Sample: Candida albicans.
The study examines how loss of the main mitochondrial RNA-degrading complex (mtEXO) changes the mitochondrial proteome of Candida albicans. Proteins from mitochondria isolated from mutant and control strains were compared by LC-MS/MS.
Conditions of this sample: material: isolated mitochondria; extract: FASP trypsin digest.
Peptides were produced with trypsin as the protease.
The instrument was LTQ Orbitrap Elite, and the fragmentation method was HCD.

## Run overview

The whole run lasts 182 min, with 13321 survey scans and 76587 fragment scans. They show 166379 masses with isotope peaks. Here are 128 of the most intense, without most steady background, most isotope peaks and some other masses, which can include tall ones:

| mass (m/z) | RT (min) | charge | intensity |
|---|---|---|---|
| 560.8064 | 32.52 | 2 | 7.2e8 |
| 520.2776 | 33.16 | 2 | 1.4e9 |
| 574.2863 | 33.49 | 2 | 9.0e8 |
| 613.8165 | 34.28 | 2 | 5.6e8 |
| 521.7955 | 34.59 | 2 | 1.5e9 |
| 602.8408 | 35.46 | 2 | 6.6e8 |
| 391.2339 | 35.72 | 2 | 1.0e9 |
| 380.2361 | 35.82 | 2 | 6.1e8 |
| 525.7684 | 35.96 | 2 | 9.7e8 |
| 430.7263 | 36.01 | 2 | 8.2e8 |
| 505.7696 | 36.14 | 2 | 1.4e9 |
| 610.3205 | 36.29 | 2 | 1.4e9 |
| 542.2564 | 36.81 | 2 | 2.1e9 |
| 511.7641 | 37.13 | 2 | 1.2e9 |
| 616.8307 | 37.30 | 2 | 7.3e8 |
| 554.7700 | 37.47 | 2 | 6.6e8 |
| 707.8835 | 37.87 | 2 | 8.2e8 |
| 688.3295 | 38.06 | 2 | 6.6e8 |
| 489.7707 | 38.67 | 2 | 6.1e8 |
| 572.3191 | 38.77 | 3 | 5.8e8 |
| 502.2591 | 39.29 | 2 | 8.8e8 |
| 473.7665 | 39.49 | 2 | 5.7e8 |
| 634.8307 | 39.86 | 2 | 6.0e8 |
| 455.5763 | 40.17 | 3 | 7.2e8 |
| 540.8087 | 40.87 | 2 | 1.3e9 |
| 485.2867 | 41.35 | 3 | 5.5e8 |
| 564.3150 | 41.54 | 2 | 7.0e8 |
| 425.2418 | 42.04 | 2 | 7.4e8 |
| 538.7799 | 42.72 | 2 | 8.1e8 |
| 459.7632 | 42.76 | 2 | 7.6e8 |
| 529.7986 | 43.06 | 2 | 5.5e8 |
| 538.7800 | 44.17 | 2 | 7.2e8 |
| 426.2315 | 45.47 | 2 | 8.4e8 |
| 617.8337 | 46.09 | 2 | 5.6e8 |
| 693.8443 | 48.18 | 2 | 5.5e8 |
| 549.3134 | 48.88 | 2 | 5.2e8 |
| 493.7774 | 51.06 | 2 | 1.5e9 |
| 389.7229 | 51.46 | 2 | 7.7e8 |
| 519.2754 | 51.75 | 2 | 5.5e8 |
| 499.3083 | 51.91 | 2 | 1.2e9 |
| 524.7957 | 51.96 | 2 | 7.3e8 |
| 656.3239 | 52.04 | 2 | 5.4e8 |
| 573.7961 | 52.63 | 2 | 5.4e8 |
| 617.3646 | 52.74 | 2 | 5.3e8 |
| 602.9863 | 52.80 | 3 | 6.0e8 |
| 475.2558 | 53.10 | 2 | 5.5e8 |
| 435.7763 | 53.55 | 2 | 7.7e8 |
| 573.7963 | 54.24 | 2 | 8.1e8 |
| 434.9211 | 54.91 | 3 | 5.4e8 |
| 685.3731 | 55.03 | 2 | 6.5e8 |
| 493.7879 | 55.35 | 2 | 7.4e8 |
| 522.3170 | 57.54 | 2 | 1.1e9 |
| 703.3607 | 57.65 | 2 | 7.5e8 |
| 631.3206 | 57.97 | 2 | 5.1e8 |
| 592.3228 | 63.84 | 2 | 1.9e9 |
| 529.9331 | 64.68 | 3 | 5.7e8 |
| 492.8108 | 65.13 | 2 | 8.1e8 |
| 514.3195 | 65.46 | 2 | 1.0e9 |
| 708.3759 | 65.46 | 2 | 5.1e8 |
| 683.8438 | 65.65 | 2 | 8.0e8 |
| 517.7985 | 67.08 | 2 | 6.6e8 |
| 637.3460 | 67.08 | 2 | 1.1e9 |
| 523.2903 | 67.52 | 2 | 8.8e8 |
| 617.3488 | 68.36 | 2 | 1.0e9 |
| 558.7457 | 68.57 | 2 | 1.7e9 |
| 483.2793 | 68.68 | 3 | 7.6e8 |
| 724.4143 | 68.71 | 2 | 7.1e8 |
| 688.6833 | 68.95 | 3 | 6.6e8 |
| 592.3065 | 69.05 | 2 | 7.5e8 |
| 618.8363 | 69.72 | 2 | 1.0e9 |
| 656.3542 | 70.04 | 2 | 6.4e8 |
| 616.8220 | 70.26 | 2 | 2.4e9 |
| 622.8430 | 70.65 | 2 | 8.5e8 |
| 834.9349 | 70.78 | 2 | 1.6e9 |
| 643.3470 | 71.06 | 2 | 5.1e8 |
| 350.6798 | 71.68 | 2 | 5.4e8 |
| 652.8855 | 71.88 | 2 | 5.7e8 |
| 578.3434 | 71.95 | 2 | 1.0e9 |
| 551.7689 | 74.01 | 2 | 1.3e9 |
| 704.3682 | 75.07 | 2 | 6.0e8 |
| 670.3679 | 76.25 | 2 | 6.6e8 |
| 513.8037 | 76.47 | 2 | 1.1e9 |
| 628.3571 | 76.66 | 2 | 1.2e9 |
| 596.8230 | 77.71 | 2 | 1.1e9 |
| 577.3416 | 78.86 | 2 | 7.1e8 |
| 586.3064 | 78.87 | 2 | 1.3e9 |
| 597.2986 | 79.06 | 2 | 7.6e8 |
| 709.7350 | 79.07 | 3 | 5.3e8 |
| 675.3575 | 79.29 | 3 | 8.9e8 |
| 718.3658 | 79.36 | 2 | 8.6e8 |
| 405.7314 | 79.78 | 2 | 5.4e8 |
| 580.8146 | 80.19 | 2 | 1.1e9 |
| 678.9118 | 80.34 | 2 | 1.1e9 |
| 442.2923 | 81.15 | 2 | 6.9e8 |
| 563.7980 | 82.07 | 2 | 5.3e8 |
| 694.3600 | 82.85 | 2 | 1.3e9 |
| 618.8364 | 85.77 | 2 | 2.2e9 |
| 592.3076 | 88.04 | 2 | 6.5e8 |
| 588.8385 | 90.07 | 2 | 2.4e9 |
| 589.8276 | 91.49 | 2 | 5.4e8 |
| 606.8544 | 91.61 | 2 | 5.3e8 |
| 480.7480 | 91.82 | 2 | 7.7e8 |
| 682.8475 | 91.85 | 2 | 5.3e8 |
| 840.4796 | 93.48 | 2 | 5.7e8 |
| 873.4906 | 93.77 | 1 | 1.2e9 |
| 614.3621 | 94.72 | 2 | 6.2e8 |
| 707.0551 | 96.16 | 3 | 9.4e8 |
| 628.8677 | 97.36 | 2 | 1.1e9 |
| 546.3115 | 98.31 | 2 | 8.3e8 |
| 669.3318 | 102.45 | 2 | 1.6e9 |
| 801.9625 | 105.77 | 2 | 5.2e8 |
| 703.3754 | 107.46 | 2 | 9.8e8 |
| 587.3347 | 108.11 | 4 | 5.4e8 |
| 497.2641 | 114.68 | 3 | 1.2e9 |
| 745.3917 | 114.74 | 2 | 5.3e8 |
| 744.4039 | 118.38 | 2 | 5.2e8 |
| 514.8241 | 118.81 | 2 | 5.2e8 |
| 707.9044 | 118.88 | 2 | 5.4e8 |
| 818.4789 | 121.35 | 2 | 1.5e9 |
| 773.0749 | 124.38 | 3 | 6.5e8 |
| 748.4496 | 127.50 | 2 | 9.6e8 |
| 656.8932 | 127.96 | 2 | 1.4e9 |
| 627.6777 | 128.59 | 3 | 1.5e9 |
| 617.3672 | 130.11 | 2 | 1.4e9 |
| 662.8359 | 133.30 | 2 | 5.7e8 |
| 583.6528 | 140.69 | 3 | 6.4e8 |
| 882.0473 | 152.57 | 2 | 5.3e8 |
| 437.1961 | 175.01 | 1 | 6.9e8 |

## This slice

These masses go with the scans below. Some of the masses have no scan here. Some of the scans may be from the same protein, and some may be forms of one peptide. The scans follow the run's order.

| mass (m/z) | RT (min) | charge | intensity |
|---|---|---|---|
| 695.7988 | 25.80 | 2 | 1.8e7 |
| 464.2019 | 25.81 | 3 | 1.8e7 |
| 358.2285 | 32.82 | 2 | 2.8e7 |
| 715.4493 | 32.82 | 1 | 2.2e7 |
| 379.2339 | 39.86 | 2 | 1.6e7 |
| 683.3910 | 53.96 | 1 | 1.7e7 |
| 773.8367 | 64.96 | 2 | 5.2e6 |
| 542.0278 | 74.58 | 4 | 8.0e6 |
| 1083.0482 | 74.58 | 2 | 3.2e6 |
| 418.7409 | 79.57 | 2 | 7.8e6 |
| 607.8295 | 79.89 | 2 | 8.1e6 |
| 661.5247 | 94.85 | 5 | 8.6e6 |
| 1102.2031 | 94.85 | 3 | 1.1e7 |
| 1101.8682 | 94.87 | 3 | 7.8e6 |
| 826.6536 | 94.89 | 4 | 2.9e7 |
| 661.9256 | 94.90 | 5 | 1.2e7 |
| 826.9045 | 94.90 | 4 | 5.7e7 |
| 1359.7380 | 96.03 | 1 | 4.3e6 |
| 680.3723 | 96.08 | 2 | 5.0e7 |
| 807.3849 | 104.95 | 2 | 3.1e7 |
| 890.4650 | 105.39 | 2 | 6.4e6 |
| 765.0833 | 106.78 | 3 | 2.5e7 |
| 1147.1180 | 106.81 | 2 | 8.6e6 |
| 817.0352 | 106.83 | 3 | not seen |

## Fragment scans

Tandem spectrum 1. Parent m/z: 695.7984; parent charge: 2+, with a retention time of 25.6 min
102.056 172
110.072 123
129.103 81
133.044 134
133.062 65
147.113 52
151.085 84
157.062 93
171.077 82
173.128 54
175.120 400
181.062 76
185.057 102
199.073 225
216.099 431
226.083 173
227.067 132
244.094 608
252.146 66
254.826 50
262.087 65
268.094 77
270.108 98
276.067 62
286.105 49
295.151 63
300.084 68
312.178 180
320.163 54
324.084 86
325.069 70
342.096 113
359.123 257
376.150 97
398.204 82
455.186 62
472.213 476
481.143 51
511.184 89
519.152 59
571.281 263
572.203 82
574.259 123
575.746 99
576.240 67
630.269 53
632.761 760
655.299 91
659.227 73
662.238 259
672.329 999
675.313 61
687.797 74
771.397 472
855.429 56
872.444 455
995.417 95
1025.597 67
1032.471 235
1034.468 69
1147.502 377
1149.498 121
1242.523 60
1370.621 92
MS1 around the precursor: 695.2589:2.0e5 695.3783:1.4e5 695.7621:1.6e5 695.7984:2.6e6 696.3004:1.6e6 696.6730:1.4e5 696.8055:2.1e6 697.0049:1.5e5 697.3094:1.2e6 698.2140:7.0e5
What each peak is: 175.120 [y1 +R], 312.178 [y2 +H], 472.213 [y3 +C[+57.0215]], 571.281 [y4 +V], 672.329 [y5 +T], 771.397 [y6 +V], 872.444 [y7 +T], 1032.471 [y8 +C[+57.0215]], 1147.502 [y9 +D], 574.259 [y9++], 244.094 [b2 +NE], 359.123 [b3 +D], 519.152 [b4 +C[+57.0215]], 295.151 [y2-NH3], 455.186 [y3-NH3], 655.299 [y5-NH3], 855.429 [y7-NH3], 630.269 [y10-NH3++], 226.083 [b2-H2O], 227.067 [b2-NH3], 342.096 [b3-NH3], 216.099 [a2], 262.087 [int. C[+57.0215]T], 276.067 [int. DC[+57.0215]], 102.056 [immonium E], 110.072 [immonium H], 133.044 [immonium C(cam)]
Putative IDs:
* NEDC[+57.0215]TVTVC[+57.0215]HR (confidence 99%)
Protein: Mis12p (MIS12, A0A1D8PRL4)

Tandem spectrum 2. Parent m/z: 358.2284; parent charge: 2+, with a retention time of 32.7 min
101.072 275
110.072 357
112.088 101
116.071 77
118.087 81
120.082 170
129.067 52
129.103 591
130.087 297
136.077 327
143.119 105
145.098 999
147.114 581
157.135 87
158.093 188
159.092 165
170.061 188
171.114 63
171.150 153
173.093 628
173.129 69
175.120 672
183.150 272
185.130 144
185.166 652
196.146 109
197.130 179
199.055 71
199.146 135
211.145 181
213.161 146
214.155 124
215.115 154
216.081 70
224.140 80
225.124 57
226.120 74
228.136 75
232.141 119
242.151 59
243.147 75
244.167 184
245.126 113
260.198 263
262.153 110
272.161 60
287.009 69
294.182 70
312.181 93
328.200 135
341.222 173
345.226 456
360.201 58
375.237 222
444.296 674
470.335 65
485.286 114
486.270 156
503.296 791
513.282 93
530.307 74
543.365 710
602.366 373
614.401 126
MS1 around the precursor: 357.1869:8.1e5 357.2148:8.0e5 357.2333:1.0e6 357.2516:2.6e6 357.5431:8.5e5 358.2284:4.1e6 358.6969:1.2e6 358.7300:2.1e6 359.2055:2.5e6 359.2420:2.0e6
What each peak is: 175.120 [y1 +R], 232.141 [y2 +G], 345.226 [y3 +I], 444.296 [y4 +V], 543.365 [y5 +V], 614.401 [y6 +A], 173.093 [b2 +TA], 272.161 [b3 +V], 158.093 [y1-NH3], 215.115 [y2-NH3], 328.200 [y3-NH3], 145.098 [a2], 244.167 [a3], 112.088 [immonium R-NH3]
Putative IDs:
* TAVVIGR (confidence 99%)
Protein: Mis12p (MIS12, A0A1D8PRL4)

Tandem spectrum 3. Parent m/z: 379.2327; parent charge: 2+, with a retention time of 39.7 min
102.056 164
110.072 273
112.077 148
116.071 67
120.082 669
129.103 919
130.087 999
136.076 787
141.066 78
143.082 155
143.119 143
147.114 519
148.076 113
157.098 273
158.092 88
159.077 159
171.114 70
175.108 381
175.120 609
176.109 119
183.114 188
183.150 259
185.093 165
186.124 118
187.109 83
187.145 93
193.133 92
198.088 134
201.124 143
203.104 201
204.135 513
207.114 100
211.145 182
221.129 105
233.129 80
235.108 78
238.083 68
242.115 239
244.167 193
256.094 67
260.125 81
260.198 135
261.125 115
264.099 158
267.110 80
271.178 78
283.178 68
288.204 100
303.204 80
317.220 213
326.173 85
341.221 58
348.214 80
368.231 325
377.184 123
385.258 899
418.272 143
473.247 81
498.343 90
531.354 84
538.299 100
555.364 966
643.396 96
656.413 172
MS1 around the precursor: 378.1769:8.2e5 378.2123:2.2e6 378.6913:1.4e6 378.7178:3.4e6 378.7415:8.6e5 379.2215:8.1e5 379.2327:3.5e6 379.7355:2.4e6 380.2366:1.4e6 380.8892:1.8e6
What each peak is: 175.120 [y1 +R], 288.204 [y2 +L], 385.258 [y3 +P], 498.343 [y4 +I], 555.364 [y5 +G], 656.413 [y6 +T], 203.104 [b2 +TT], 260.125 [b3 +G], 158.092 [y1-NH3], 271.178 [y2-NH3], 368.231 [y3-NH3], 185.093 [b2-H2O], 242.115 [b3-H2O], 175.108 [a2]
Putative IDs:
* TTGIPLR (confidence 99%)
Protein: Mis12p (MIS12, A0A1D8PRL4)

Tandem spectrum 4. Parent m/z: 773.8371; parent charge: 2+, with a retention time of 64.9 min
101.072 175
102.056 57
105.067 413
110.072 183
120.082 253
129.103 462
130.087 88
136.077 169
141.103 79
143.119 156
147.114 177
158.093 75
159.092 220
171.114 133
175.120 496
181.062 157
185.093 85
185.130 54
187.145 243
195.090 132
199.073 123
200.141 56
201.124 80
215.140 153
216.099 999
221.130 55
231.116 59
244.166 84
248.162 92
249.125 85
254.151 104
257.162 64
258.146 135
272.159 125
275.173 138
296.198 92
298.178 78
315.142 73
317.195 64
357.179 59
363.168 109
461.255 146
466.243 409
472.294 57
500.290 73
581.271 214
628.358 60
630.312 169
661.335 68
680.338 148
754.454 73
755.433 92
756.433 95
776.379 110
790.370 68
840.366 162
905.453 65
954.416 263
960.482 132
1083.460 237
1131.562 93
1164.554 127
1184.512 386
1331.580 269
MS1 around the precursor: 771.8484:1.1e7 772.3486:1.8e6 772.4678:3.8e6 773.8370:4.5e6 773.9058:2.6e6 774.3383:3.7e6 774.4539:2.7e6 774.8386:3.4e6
What each peak is: 175.120 [y1 +R], 466.243 [y4 +GSF], 581.271 [y5 +D], 680.338 [y6 +V], 840.366 [y7 +C[+57.0215]], 954.416 [y8 +N], 1083.460 [y9 +E], 1184.512 [y10 +T], 1331.580 [y11 +F], 216.099 [b2 +SQ], 363.168 [b3 +F], 158.093 [y1-NH3], 199.073 [b2-NH3], 221.130 [int. FT-CO], 231.116 [int. FT-H2O], 249.125 [int. FT], 101.072 [immonium Q], 102.056 [immonium E], 120.082 [immonium F]
Putative IDs:
* SQFTENC[+57.0215]VDGSFR (confidence 99%)
Protein: Lanosterol synthase (ERG7, Q04782)

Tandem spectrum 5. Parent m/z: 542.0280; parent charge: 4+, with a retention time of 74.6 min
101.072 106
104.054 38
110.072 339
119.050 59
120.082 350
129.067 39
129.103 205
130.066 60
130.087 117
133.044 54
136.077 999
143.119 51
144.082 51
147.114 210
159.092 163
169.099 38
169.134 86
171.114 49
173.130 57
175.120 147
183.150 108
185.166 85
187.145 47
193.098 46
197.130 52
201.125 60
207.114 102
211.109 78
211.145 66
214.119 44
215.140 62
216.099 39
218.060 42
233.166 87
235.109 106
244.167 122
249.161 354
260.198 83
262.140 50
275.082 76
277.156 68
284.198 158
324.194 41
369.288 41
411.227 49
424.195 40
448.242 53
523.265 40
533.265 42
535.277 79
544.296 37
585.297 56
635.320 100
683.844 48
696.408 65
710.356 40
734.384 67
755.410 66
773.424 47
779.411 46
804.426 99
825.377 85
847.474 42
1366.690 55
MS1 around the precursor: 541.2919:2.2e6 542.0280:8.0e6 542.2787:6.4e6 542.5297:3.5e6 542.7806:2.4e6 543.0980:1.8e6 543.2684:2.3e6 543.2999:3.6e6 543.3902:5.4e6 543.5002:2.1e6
What each peak is: 147.114 [y1 +K], 262.140 [y2 +D], 448.242 [y4 +SV], 585.297 [y5 +H], 755.410 [y7 +GL], 635.320 [y12++], 1366.690 [y13 +P], 683.844 [y13++], 277.156 [b2 +YI], 129.103 [y1-H2O], 130.087 [y1-NH3], 249.161 [a2], 143.119 [int. GL-CO], 169.134 [int. PV-CO], 171.114 [int. GL], 197.130 [int. PV], 214.119 [int. VN], 216.099 [int. NT], 424.195 [int. NTAH], 110.072 [immonium H], 136.077 [immonium Y], 159.092 [immonium W]
Putative IDs:
* YIVNTAHPVDGGWGLHSVDK (confidence 90%)
Protein: Lanosterol synthase (ERG7, Q04782)

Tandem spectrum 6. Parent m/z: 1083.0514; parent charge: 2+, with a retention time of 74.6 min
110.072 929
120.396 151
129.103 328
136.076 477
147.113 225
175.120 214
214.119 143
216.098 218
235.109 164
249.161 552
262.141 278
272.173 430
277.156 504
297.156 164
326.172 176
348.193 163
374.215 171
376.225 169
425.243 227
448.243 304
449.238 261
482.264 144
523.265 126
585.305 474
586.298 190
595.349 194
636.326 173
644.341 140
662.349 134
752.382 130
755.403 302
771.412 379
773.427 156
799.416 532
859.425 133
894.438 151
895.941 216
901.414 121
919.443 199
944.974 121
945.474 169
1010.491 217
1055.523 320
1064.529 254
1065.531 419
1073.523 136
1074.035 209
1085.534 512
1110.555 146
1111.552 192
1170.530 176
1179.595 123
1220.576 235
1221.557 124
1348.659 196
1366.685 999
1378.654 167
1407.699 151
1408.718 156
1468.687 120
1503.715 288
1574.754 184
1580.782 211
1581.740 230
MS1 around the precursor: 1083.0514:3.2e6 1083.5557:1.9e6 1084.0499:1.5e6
Same neutral mass as scan 5, at another charge and at about the same time. Recurring here: that scan's b2, y1, y2, y4, y5, y7 and y13.
What each peak is: 147.113 [y1 +K], 262.141 [y2 +D], 448.243 [y4 +SV], 585.305 [y5 +H], 755.403 [y7 +GL], 1055.523 [y10 +GGW], 1366.685 [y13 +PVD], 1503.715 [y14 +H], 752.382 [y14++], 1574.754 [y15 +A], 944.974 [y18++ +VNT], 277.156 [b2 +YI], 376.225 [b3 +V], 662.349 [b6 +NTA], 799.416 [b7 +H], 1110.555 [b10 +PVD], 1580.782 [b15], 859.425 [b16++ +H], 129.103 [y1-H2O], 1348.659 [y13-H2O], 644.341 [b6-H2O], 894.438 [b17-NH3++], 249.161 [a2], 771.412 [a7], 1074.035 [precursor-H2O++], 214.119 [int. VN], 216.098 [int. NT], 110.072 [immonium H], 136.076 [immonium Y], 945.474 [y18++ 13C], 1111.552 [b10 13C]
Putative IDs:
* YIVNTAHPVDGGWGLHSVDK (confidence 99%)
Protein: Lanosterol synthase (ERG7, Q04782)

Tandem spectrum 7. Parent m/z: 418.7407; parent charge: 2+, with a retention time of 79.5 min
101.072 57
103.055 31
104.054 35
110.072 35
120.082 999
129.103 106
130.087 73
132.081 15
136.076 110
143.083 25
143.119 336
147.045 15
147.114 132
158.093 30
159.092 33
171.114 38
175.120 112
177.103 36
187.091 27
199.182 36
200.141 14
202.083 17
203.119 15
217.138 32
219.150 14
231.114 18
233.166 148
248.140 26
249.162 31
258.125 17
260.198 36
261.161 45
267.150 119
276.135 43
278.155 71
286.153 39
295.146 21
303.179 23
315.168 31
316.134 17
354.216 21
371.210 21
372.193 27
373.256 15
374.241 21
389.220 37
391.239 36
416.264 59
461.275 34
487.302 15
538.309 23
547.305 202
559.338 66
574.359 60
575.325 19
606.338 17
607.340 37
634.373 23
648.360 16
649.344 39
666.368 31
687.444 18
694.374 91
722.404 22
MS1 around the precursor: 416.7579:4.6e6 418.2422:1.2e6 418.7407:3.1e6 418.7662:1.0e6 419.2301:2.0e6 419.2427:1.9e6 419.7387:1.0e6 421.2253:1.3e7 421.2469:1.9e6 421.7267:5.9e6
What each peak is: 147.114 [y1 +K], 278.155 [y2 +M], 391.239 [y3 +L], 538.309 [y4 +F], 666.368 [y5 +Q], 171.114 [b2 +GI], 129.103 [y1-H2O], 130.087 [y1-NH3], 649.344 [y5-NH3], 143.119 [a2], 233.166 [int. FL-CO], 248.140 [int. QF-CO], 261.161 [int. FL], 276.135 [int. QF], 389.220 [int. IQF], 101.072 [immonium Q], 104.054 [immonium M], 120.082 [immonium F]
Putative IDs:
* GIQFLMK (confidence 98%)
Protein: Lanosterol synthase (ERG7, Q04782)

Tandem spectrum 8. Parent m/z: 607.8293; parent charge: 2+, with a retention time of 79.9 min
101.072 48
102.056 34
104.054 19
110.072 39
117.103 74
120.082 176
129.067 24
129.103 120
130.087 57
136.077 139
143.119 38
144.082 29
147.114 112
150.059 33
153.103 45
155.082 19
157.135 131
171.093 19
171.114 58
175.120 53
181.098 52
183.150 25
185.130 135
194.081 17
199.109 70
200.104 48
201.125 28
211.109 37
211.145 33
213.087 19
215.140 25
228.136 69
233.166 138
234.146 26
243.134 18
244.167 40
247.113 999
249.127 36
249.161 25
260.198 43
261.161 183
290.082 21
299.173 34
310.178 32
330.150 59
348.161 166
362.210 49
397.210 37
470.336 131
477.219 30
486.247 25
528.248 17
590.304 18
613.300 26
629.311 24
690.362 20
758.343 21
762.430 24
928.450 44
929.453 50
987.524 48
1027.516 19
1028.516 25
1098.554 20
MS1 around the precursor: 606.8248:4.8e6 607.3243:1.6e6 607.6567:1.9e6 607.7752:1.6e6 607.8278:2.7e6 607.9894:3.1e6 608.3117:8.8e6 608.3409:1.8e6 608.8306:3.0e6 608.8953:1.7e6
What each peak is: 147.114 [y1 +K], 260.198 [y2 +L], 470.336 [y4 +PL], 987.524 [y8], 228.136 [b2 +VQ], 129.103 [y1-H2O], 130.087 [y1-NH3], 1098.554 [y9-NH3], 211.109 [b2-NH3], 101.072 [immonium Q], 102.056 [immonium E]
Putative IDs:
* VQC[+57.0215]ELDPLLK (confidence 90%)
Protein: Lanosterol synthase (ERG7, Q04782)
Probable second peptide in the scan: LAVGLETMYSK (2+, m/z 606.32): 185.130 [b2], 234.146 [y2], 397.210 [y3], 528.248 [y4], 758.343 [y6], 928.450 [y8], 1027.516 [y9]

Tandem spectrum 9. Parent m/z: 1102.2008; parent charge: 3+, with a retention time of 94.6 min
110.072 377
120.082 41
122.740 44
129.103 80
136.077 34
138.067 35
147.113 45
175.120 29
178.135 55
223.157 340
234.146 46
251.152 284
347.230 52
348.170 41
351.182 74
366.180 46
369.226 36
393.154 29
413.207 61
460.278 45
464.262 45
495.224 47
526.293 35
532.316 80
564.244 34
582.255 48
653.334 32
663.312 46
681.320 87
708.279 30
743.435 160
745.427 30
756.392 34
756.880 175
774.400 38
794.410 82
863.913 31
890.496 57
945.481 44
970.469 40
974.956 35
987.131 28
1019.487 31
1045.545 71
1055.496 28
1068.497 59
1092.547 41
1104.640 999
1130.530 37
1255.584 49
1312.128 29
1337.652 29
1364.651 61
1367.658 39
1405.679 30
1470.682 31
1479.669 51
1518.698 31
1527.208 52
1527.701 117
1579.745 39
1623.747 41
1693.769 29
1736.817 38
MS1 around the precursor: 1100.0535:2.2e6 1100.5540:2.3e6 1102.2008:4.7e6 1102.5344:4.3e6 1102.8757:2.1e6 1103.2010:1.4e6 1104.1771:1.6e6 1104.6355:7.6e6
What each peak is: 147.113 [y1 +K], 234.146 [y2 +S], 347.230 [y3 +L], 532.316 [y5 +GQ], 745.427 [y7 +NV], 1045.545 [y9 +HY], 1364.651 [y12 +GFD], 1479.669 [y13 +D], 1693.769 [y15 +DV], 1019.487 [y18++ +TDK], 1255.584 [y23++], 1312.128 [y24++ +I], 1527.208 [y28++], 251.152 [b2 +HI], 366.180 [b3 +D], 495.224 [b4 +E], 582.255 [b5 +S], 681.320 [b6 +V], 794.410 [b7 +I], 1367.658 [b13], 970.469 [b18++], 129.103 [y1-H2O], 1518.698 [y28-NH3++], 348.170 [b3-H2O], 564.244 [b5-H2O], 663.312 [b6-H2O], 1470.682 [b27-NH3++], 223.157 [a2], 110.072 [immonium H], 120.082 [immonium F], 136.077 [immonium Y], 1527.701 [y28++ 13C]
Putative IDs:
* HIDESVITNSVATDKDVDGFDHYNVGQLSK picked at isotope +1 (confidence 55%)
* HIDESVITN[+0.9840]SVATDKDVDGFDHYNVGQLSK (confidence 25%)
Deamidation and a 13C precursor both add about 1 Da.
Protein: Mis12p (MIS12, A0A1D8PRL4), if the peptide is right

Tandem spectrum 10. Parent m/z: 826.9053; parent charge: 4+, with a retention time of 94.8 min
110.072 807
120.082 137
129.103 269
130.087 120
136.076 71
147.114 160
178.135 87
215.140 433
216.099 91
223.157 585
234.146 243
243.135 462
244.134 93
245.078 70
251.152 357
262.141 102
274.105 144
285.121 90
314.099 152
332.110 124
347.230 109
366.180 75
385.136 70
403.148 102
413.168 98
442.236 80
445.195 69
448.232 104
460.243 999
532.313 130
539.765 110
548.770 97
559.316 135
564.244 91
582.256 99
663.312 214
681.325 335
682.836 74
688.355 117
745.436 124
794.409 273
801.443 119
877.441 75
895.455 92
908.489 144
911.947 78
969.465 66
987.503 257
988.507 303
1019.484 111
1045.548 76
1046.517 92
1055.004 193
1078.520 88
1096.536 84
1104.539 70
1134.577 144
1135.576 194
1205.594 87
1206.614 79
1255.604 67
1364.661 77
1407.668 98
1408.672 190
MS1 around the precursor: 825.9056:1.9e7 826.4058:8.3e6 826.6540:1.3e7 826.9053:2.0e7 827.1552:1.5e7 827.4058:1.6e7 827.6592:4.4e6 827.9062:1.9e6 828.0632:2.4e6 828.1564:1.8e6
What each peak is: 147.114 [y1 +K], 234.146 [y2 +S], 347.230 [y3 +L], 532.313 [y5 +GQ], 908.489 [y8 +YNV], 1045.548 [y9 +H], 1364.661 [y12 +GFD], 682.836 [y12++], 1019.484 [y18++], 1055.004 [y19++ +A], 1104.539 [y20++ +V], 1255.604 [y23++ +TNS], 251.152 [b2 +HI], 366.180 [b3 +D], 582.256 [b5 +ES], 681.325 [b6 +V], 794.409 [b7 +I], 895.455 [b8 +T], 448.232 [b8++], 1096.536 [b10 +NS], 548.770 [b10++], 129.103 [y1-H2O], 130.087 [y1-NH3], 564.244 [b5-H2O], 663.312 [b6-H2O], 877.441 [b8-H2O], 1078.520 [b10-H2O], 539.765 [b10-H2O++], 223.157 [a2], 215.140 [int. IT], 216.099 [int. TN], 245.078 [int. DE], 314.099 [int. DES-H2O], 332.110 [int. DES], 445.195 [int. IDES], 110.072 [immonium H], 120.082 [immonium F], 136.076 [immonium Y]
Putative IDs:
* HIDESVITNSVATDKDVDGFDHYNVGQLSK picked at isotope +1 (confidence 99%)
Protein: Mis12p (MIS12, A0A1D8PRL4)

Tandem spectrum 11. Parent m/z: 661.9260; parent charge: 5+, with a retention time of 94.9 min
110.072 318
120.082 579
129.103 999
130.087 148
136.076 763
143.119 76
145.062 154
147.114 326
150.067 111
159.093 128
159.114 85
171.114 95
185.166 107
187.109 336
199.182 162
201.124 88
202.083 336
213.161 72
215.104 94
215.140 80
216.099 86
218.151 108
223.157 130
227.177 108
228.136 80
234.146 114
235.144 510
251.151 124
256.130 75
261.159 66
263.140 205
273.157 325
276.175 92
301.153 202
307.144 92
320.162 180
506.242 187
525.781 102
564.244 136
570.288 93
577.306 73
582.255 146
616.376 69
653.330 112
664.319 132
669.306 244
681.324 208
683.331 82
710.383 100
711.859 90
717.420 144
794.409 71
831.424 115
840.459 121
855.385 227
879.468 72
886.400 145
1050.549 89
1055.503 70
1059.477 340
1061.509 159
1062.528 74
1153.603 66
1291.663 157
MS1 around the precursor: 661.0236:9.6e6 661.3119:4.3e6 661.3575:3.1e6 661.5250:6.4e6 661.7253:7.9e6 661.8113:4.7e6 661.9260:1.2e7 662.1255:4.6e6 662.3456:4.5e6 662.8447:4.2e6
What each peak is: 147.114 [y1 +K], 234.146 [y2 +S], 251.151 [b2 +HI], 582.255 [b5 +DES], 681.324 [b6 +V], 794.409 [b7 +I], 129.103 [y1-H2O], 130.087 [y1-NH3], 564.244 [b5-H2O], 223.157 [a2], 653.330 [a6], 301.153 [int. NSV], 110.072 [immonium H], 120.082 [immonium F], 136.076 [immonium Y]
Putative IDs:
* HIDESVITNSVATDKDVDGFDHYNVGQLSK picked at isotope +2 (confidence 25%)
* HIDESVITNSVATDKDVDGFDHYN[+0.9840]VGQLSK picked at isotope +1 (confidence 25%)
* HIDESVITNSVATDKDVDGFDHYNVGQ[+0.9840]LSK picked at isotope +1 (confidence 5%)
Deamidation and a 13C precursor both add about 1 Da.
Protein: Mis12p (MIS12, A0A1D8PRL4), if the peptide is right

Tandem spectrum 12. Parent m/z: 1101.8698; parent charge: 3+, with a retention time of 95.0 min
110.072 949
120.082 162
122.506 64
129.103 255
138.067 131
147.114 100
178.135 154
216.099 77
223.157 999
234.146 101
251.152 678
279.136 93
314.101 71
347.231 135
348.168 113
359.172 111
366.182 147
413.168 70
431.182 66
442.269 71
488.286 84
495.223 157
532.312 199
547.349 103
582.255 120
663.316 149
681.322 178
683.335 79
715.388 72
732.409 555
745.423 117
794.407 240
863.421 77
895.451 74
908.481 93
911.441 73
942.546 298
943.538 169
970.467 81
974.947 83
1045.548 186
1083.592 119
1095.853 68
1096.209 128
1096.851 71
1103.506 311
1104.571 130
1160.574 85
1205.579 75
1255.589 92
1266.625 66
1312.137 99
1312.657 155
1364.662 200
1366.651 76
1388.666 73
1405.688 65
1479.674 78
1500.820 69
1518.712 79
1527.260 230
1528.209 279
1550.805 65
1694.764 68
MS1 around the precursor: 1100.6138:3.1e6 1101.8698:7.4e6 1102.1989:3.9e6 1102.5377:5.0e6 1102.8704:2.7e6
What each peak is: 147.114 [y1 +K], 234.146 [y2 +S], 347.231 [y3 +L], 532.312 [y5 +GQ], 745.423 [y7 +NV], 908.481 [y8 +Y], 1045.548 [y9 +H], 1160.574 [y10 +D], 1364.662 [y12 +GF], 1479.674 [y13 +D], 911.441 [y16++ +KDV], 1255.589 [y23++], 1312.137 [y24++ +I], 251.152 [b2 +HI], 366.182 [b3 +D], 495.223 [b4 +E], 582.255 [b5 +S], 681.322 [b6 +V], 794.407 [b7 +I], 895.451 [b8 +T], 1266.625 [b12], 863.421 [b16++], 970.467 [b18++ +VD], 129.103 [y1-H2O], 1518.712 [y28-NH3++], 348.168 [b3-H2O], 663.316 [b6-H2O], 223.157 [a2], 1095.853 [precursor-H2O+++], 216.099 [int. TN], 431.182 [int. DESV], 110.072 [immonium H], 120.082 [immonium F]
Putative IDs:
* HIDESVITNSVATDKDVDGFDHYNVGQLSK (confidence 99%)
Protein: Mis12p (MIS12, A0A1D8PRL4)

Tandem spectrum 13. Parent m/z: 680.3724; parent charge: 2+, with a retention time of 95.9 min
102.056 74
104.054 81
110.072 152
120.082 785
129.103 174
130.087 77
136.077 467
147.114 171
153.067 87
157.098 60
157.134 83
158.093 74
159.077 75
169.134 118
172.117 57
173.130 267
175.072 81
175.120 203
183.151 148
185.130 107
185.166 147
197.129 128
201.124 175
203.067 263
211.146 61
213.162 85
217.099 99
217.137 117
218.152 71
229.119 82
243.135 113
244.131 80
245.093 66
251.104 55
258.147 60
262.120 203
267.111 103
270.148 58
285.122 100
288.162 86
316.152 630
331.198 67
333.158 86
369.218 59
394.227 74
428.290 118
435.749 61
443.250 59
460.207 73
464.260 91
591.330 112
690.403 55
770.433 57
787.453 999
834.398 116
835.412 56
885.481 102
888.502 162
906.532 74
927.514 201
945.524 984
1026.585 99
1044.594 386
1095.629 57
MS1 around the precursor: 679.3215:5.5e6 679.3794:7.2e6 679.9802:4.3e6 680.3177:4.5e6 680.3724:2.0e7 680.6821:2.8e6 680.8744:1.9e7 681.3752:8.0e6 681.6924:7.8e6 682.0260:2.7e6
What each peak is: 175.120 [y1 +R], 591.330 [y5], 690.403 [y6 +V], 787.453 [y7 +P], 394.227 [y7++], 888.502 [y8 +T], 945.524 [y9 +G], 1044.594 [y10 +V], 203.067 [b2 +SD], 316.152 [b3 +I], 158.093 [y1-NH3], 770.433 [y7-NH3], 435.749 [y8-H2O++], 927.514 [y9-H2O], 464.260 [y9-H2O++], 1026.585 [y10-H2O], 175.072 [a2], 129.103 [int. VG-CO], 157.098 [int. VG], 159.077 [int. GT], 169.134 [int. PV-CO], 185.166 [int. IV-CO], 197.129 [int. PV], 201.124 [int. DI-CO], 213.162 [int. IV], 229.119 [int. DI], 258.147 [int. VGT], 369.218 [int. TPVA], 104.054 [immonium M]
Putative IDs:
* SDIVGTPVATMLR (confidence 99%)
Protein: Mis12p (MIS12, A0A1D8PRL4)

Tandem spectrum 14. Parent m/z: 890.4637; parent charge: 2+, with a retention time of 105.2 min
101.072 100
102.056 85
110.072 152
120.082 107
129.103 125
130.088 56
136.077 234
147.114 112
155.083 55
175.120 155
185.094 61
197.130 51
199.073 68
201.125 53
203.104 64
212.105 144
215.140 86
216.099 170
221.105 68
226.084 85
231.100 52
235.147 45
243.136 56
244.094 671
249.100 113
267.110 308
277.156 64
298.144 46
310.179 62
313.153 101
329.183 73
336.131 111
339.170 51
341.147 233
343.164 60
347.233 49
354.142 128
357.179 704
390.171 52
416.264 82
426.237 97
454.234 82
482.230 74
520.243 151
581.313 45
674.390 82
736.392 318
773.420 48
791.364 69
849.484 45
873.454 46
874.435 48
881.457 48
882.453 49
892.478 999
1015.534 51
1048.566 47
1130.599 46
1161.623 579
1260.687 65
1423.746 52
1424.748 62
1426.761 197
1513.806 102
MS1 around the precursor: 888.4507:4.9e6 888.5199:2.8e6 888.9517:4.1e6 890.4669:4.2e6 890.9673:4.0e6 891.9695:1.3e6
What each peak is: 147.114 [y1 +K], 347.233 [y3 +SI], 736.392 [y6 +PYE], 849.484 [y7 +L], 1161.623 [y10 +PSQ], 581.313 [y10++], 1260.687 [y11 +V], 1423.746 [y12 +Y], 244.094 [b2 +NE], 357.179 [b3 +I], 520.243 [b4 +Y], 129.103 [y1-H2O], 130.088 [y1-NH3], 226.084 [b2-H2O], 339.170 [b3-H2O], 216.099 [a2], 329.183 [a3], 881.457 [precursor-H2O++], 185.094 [int. PS], 197.130 [int. VP], 201.125 [int. SI], 215.140 [int. EI-CO], 243.136 [int. EI], 277.156 [int. IY], 313.153 [int. PSQ], 390.171 [int. PYE], 426.237 [int. PSQL], 101.072 [immonium Q], 102.056 [immonium E], 136.077 [immonium Y], 1424.748 [y12 13C]
Putative IDs:
* NEIYVPSQLPYESIK (confidence 99%)
Protein: Lanosterol synthase (ERG7, Q04782)
Probable second peptide in the scan: EHSPSLNELIEDQIR (2+, m/z 890.45): 175.120 [y1], 267.110 [b2], 354.142 [b3], 416.264 [y3], 773.420 [y6], 1426.761 [y12]

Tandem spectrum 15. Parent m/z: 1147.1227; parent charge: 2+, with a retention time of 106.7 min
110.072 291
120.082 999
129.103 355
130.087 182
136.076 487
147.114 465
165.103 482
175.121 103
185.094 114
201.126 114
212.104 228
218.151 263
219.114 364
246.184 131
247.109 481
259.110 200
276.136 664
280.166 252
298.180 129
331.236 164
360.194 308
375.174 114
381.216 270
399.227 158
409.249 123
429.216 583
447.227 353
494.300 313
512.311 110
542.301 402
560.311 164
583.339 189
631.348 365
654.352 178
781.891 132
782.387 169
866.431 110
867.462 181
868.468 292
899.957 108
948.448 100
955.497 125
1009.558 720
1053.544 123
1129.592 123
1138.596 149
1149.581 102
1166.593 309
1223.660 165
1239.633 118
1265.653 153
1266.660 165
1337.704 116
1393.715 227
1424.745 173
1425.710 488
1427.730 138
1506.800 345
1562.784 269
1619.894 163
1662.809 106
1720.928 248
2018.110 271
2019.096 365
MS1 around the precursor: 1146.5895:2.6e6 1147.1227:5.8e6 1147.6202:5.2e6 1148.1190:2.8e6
What each peak is: 147.114 [y1 +K], 246.184 [y2 +V], 409.249 [y3 +Y], 654.352 [y6 +SSA], 866.431 [y8 +PD], 1166.593 [y11 +GSR], 1265.653 [y12 +V], 1393.715 [y13 +Q], 1506.800 [y14 +L], 1619.894 [y15 +I], 1720.928 [y16 +T], 2018.110 [y19 +PSL], 1009.558 [y19++], 276.136 [b2 +FQ], 129.103 [y1-H2O], 130.087 [y1-NH3], 259.110 [b2-NH3], 1138.596 [precursor-NH3++], 280.166 [int. PSL-H2O], 298.180 [int. PSL], 399.227 [int. PSLT], 512.311 [int. PSLTI], 120.082 [immonium F], 136.076 [immonium Y], 1266.660 [y12 13C]
Putative IDs:
* FQPSLTILQVGSRPDSSAYVK (confidence 99%)
Protein: Mis12p (MIS12, A0A1D8PRL4)

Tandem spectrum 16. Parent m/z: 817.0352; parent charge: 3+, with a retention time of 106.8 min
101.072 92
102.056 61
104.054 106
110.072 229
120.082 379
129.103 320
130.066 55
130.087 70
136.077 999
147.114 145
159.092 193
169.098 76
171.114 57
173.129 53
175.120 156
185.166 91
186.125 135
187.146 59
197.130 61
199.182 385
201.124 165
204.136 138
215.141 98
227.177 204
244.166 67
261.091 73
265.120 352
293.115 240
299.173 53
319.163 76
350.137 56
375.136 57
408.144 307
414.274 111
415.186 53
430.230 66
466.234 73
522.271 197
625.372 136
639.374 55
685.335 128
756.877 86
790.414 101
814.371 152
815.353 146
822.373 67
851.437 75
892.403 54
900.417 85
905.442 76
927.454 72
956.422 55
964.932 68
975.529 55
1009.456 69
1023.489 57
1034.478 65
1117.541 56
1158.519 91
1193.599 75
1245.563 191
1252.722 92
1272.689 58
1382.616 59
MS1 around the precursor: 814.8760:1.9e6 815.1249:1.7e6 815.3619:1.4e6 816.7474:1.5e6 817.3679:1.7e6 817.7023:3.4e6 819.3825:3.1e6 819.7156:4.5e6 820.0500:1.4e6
What each peak is: 175.120 [y1 +R], 522.271 [y4 +PSY], 685.335 [y5 +Y], 814.371 [y6 +E], 927.454 [y7 +I], 1158.519 [y9 +C[+57.0215]A], 1245.563 [y10 +S], 1382.616 [y11 +H], 822.373 [y13++ +FN], 900.417 [y15++ +GV], 964.932 [y16++ +E], 293.115 [b2 +YE], 408.144 [b3 +D], 956.422 [y16-NH3++], 265.120 [a2], 415.186 [int. DIEG], 102.056 [immonium E], 110.072 [immonium H], 120.082 [immonium F], 136.077 [immonium Y]
Putative IDs:
* YEDIEGVFNHSC[+57.0215]AIEYPSYR (confidence 99%)
Protein: Lanosterol synthase (ERG7, Q04782)

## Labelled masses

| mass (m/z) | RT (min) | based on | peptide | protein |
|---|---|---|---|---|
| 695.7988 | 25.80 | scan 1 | NEDC[+57.0215]TVTVC[+57.0215]HR | MIS12 |
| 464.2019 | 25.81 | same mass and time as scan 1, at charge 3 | NEDC[+57.0215]TVTVC[+57.0215]HR | MIS12 |
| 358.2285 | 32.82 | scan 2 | TAVVIGR | MIS12 |
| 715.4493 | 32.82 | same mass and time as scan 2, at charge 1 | TAVVIGR | MIS12 |
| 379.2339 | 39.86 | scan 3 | TTGIPLR | MIS12 |
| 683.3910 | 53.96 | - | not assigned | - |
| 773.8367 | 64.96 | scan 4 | SQFTENC[+57.0215]VDGSFR | ERG7 |
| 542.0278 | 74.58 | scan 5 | YIVNTAHPVDGGWGLHSVDK | ERG7 |
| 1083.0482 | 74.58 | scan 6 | YIVNTAHPVDGGWGLHSVDK | ERG7 |
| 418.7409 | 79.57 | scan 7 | GIQFLMK | ERG7 |
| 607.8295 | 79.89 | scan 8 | VQC[+57.0215]ELDPLLK | ERG7 |
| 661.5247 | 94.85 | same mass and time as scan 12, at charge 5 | HIDESVITNSVATDKDVDGFDHYNVGQLSK | MIS12 |
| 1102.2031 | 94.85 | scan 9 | HIDESVITNSVATDKDVDGFDHYNVGQLSK picked at isotope +1 (uncertain) | MIS12, if the peptide is right |
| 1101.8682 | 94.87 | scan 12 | HIDESVITNSVATDKDVDGFDHYNVGQLSK | MIS12 |
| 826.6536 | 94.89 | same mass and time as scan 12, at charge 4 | HIDESVITNSVATDKDVDGFDHYNVGQLSK | MIS12 |
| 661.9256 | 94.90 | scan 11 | HIDESVITNSVATDKDVDGFDHYNVGQLSK picked at isotope +2 (only a guess) | MIS12, if the peptide is right |
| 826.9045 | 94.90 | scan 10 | HIDESVITNSVATDKDVDGFDHYNVGQLSK picked at isotope +1 | MIS12 |
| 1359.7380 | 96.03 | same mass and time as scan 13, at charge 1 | SDIVGTPVATMLR | MIS12 |
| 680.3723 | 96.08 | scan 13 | SDIVGTPVATMLR | MIS12 |
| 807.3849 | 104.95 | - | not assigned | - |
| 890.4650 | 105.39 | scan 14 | NEIYVPSQLPYESIK | ERG7 |
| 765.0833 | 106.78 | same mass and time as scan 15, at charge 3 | FQPSLTILQVGSRPDSSAYVK | MIS12 |
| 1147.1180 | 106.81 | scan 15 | FQPSLTILQVGSRPDSSAYVK | MIS12 |
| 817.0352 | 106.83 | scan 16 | YEDIEGVFNHSC[+57.0215]AIEYPSYR | ERG7 |

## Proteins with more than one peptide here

- Scans 1, 2, 3, 10, 12, 13 and 15: 6 peptides of Mis12p (MIS12, A0A1D8PRL4). These scans cover residues 108-128, 180-209, 230-236 and 239-269 of its 1025 residues. Scans 9 and 11 may belong here too.
- Scans 4, 5, 6, 7, 8, 14 and 16: 6 peptides of Lanosterol synthase (ERG7, Q04782). These scans cover residues 123-142, 242-251, 255-269, 418-430, 672-678 and 688-707 of its 728 residues.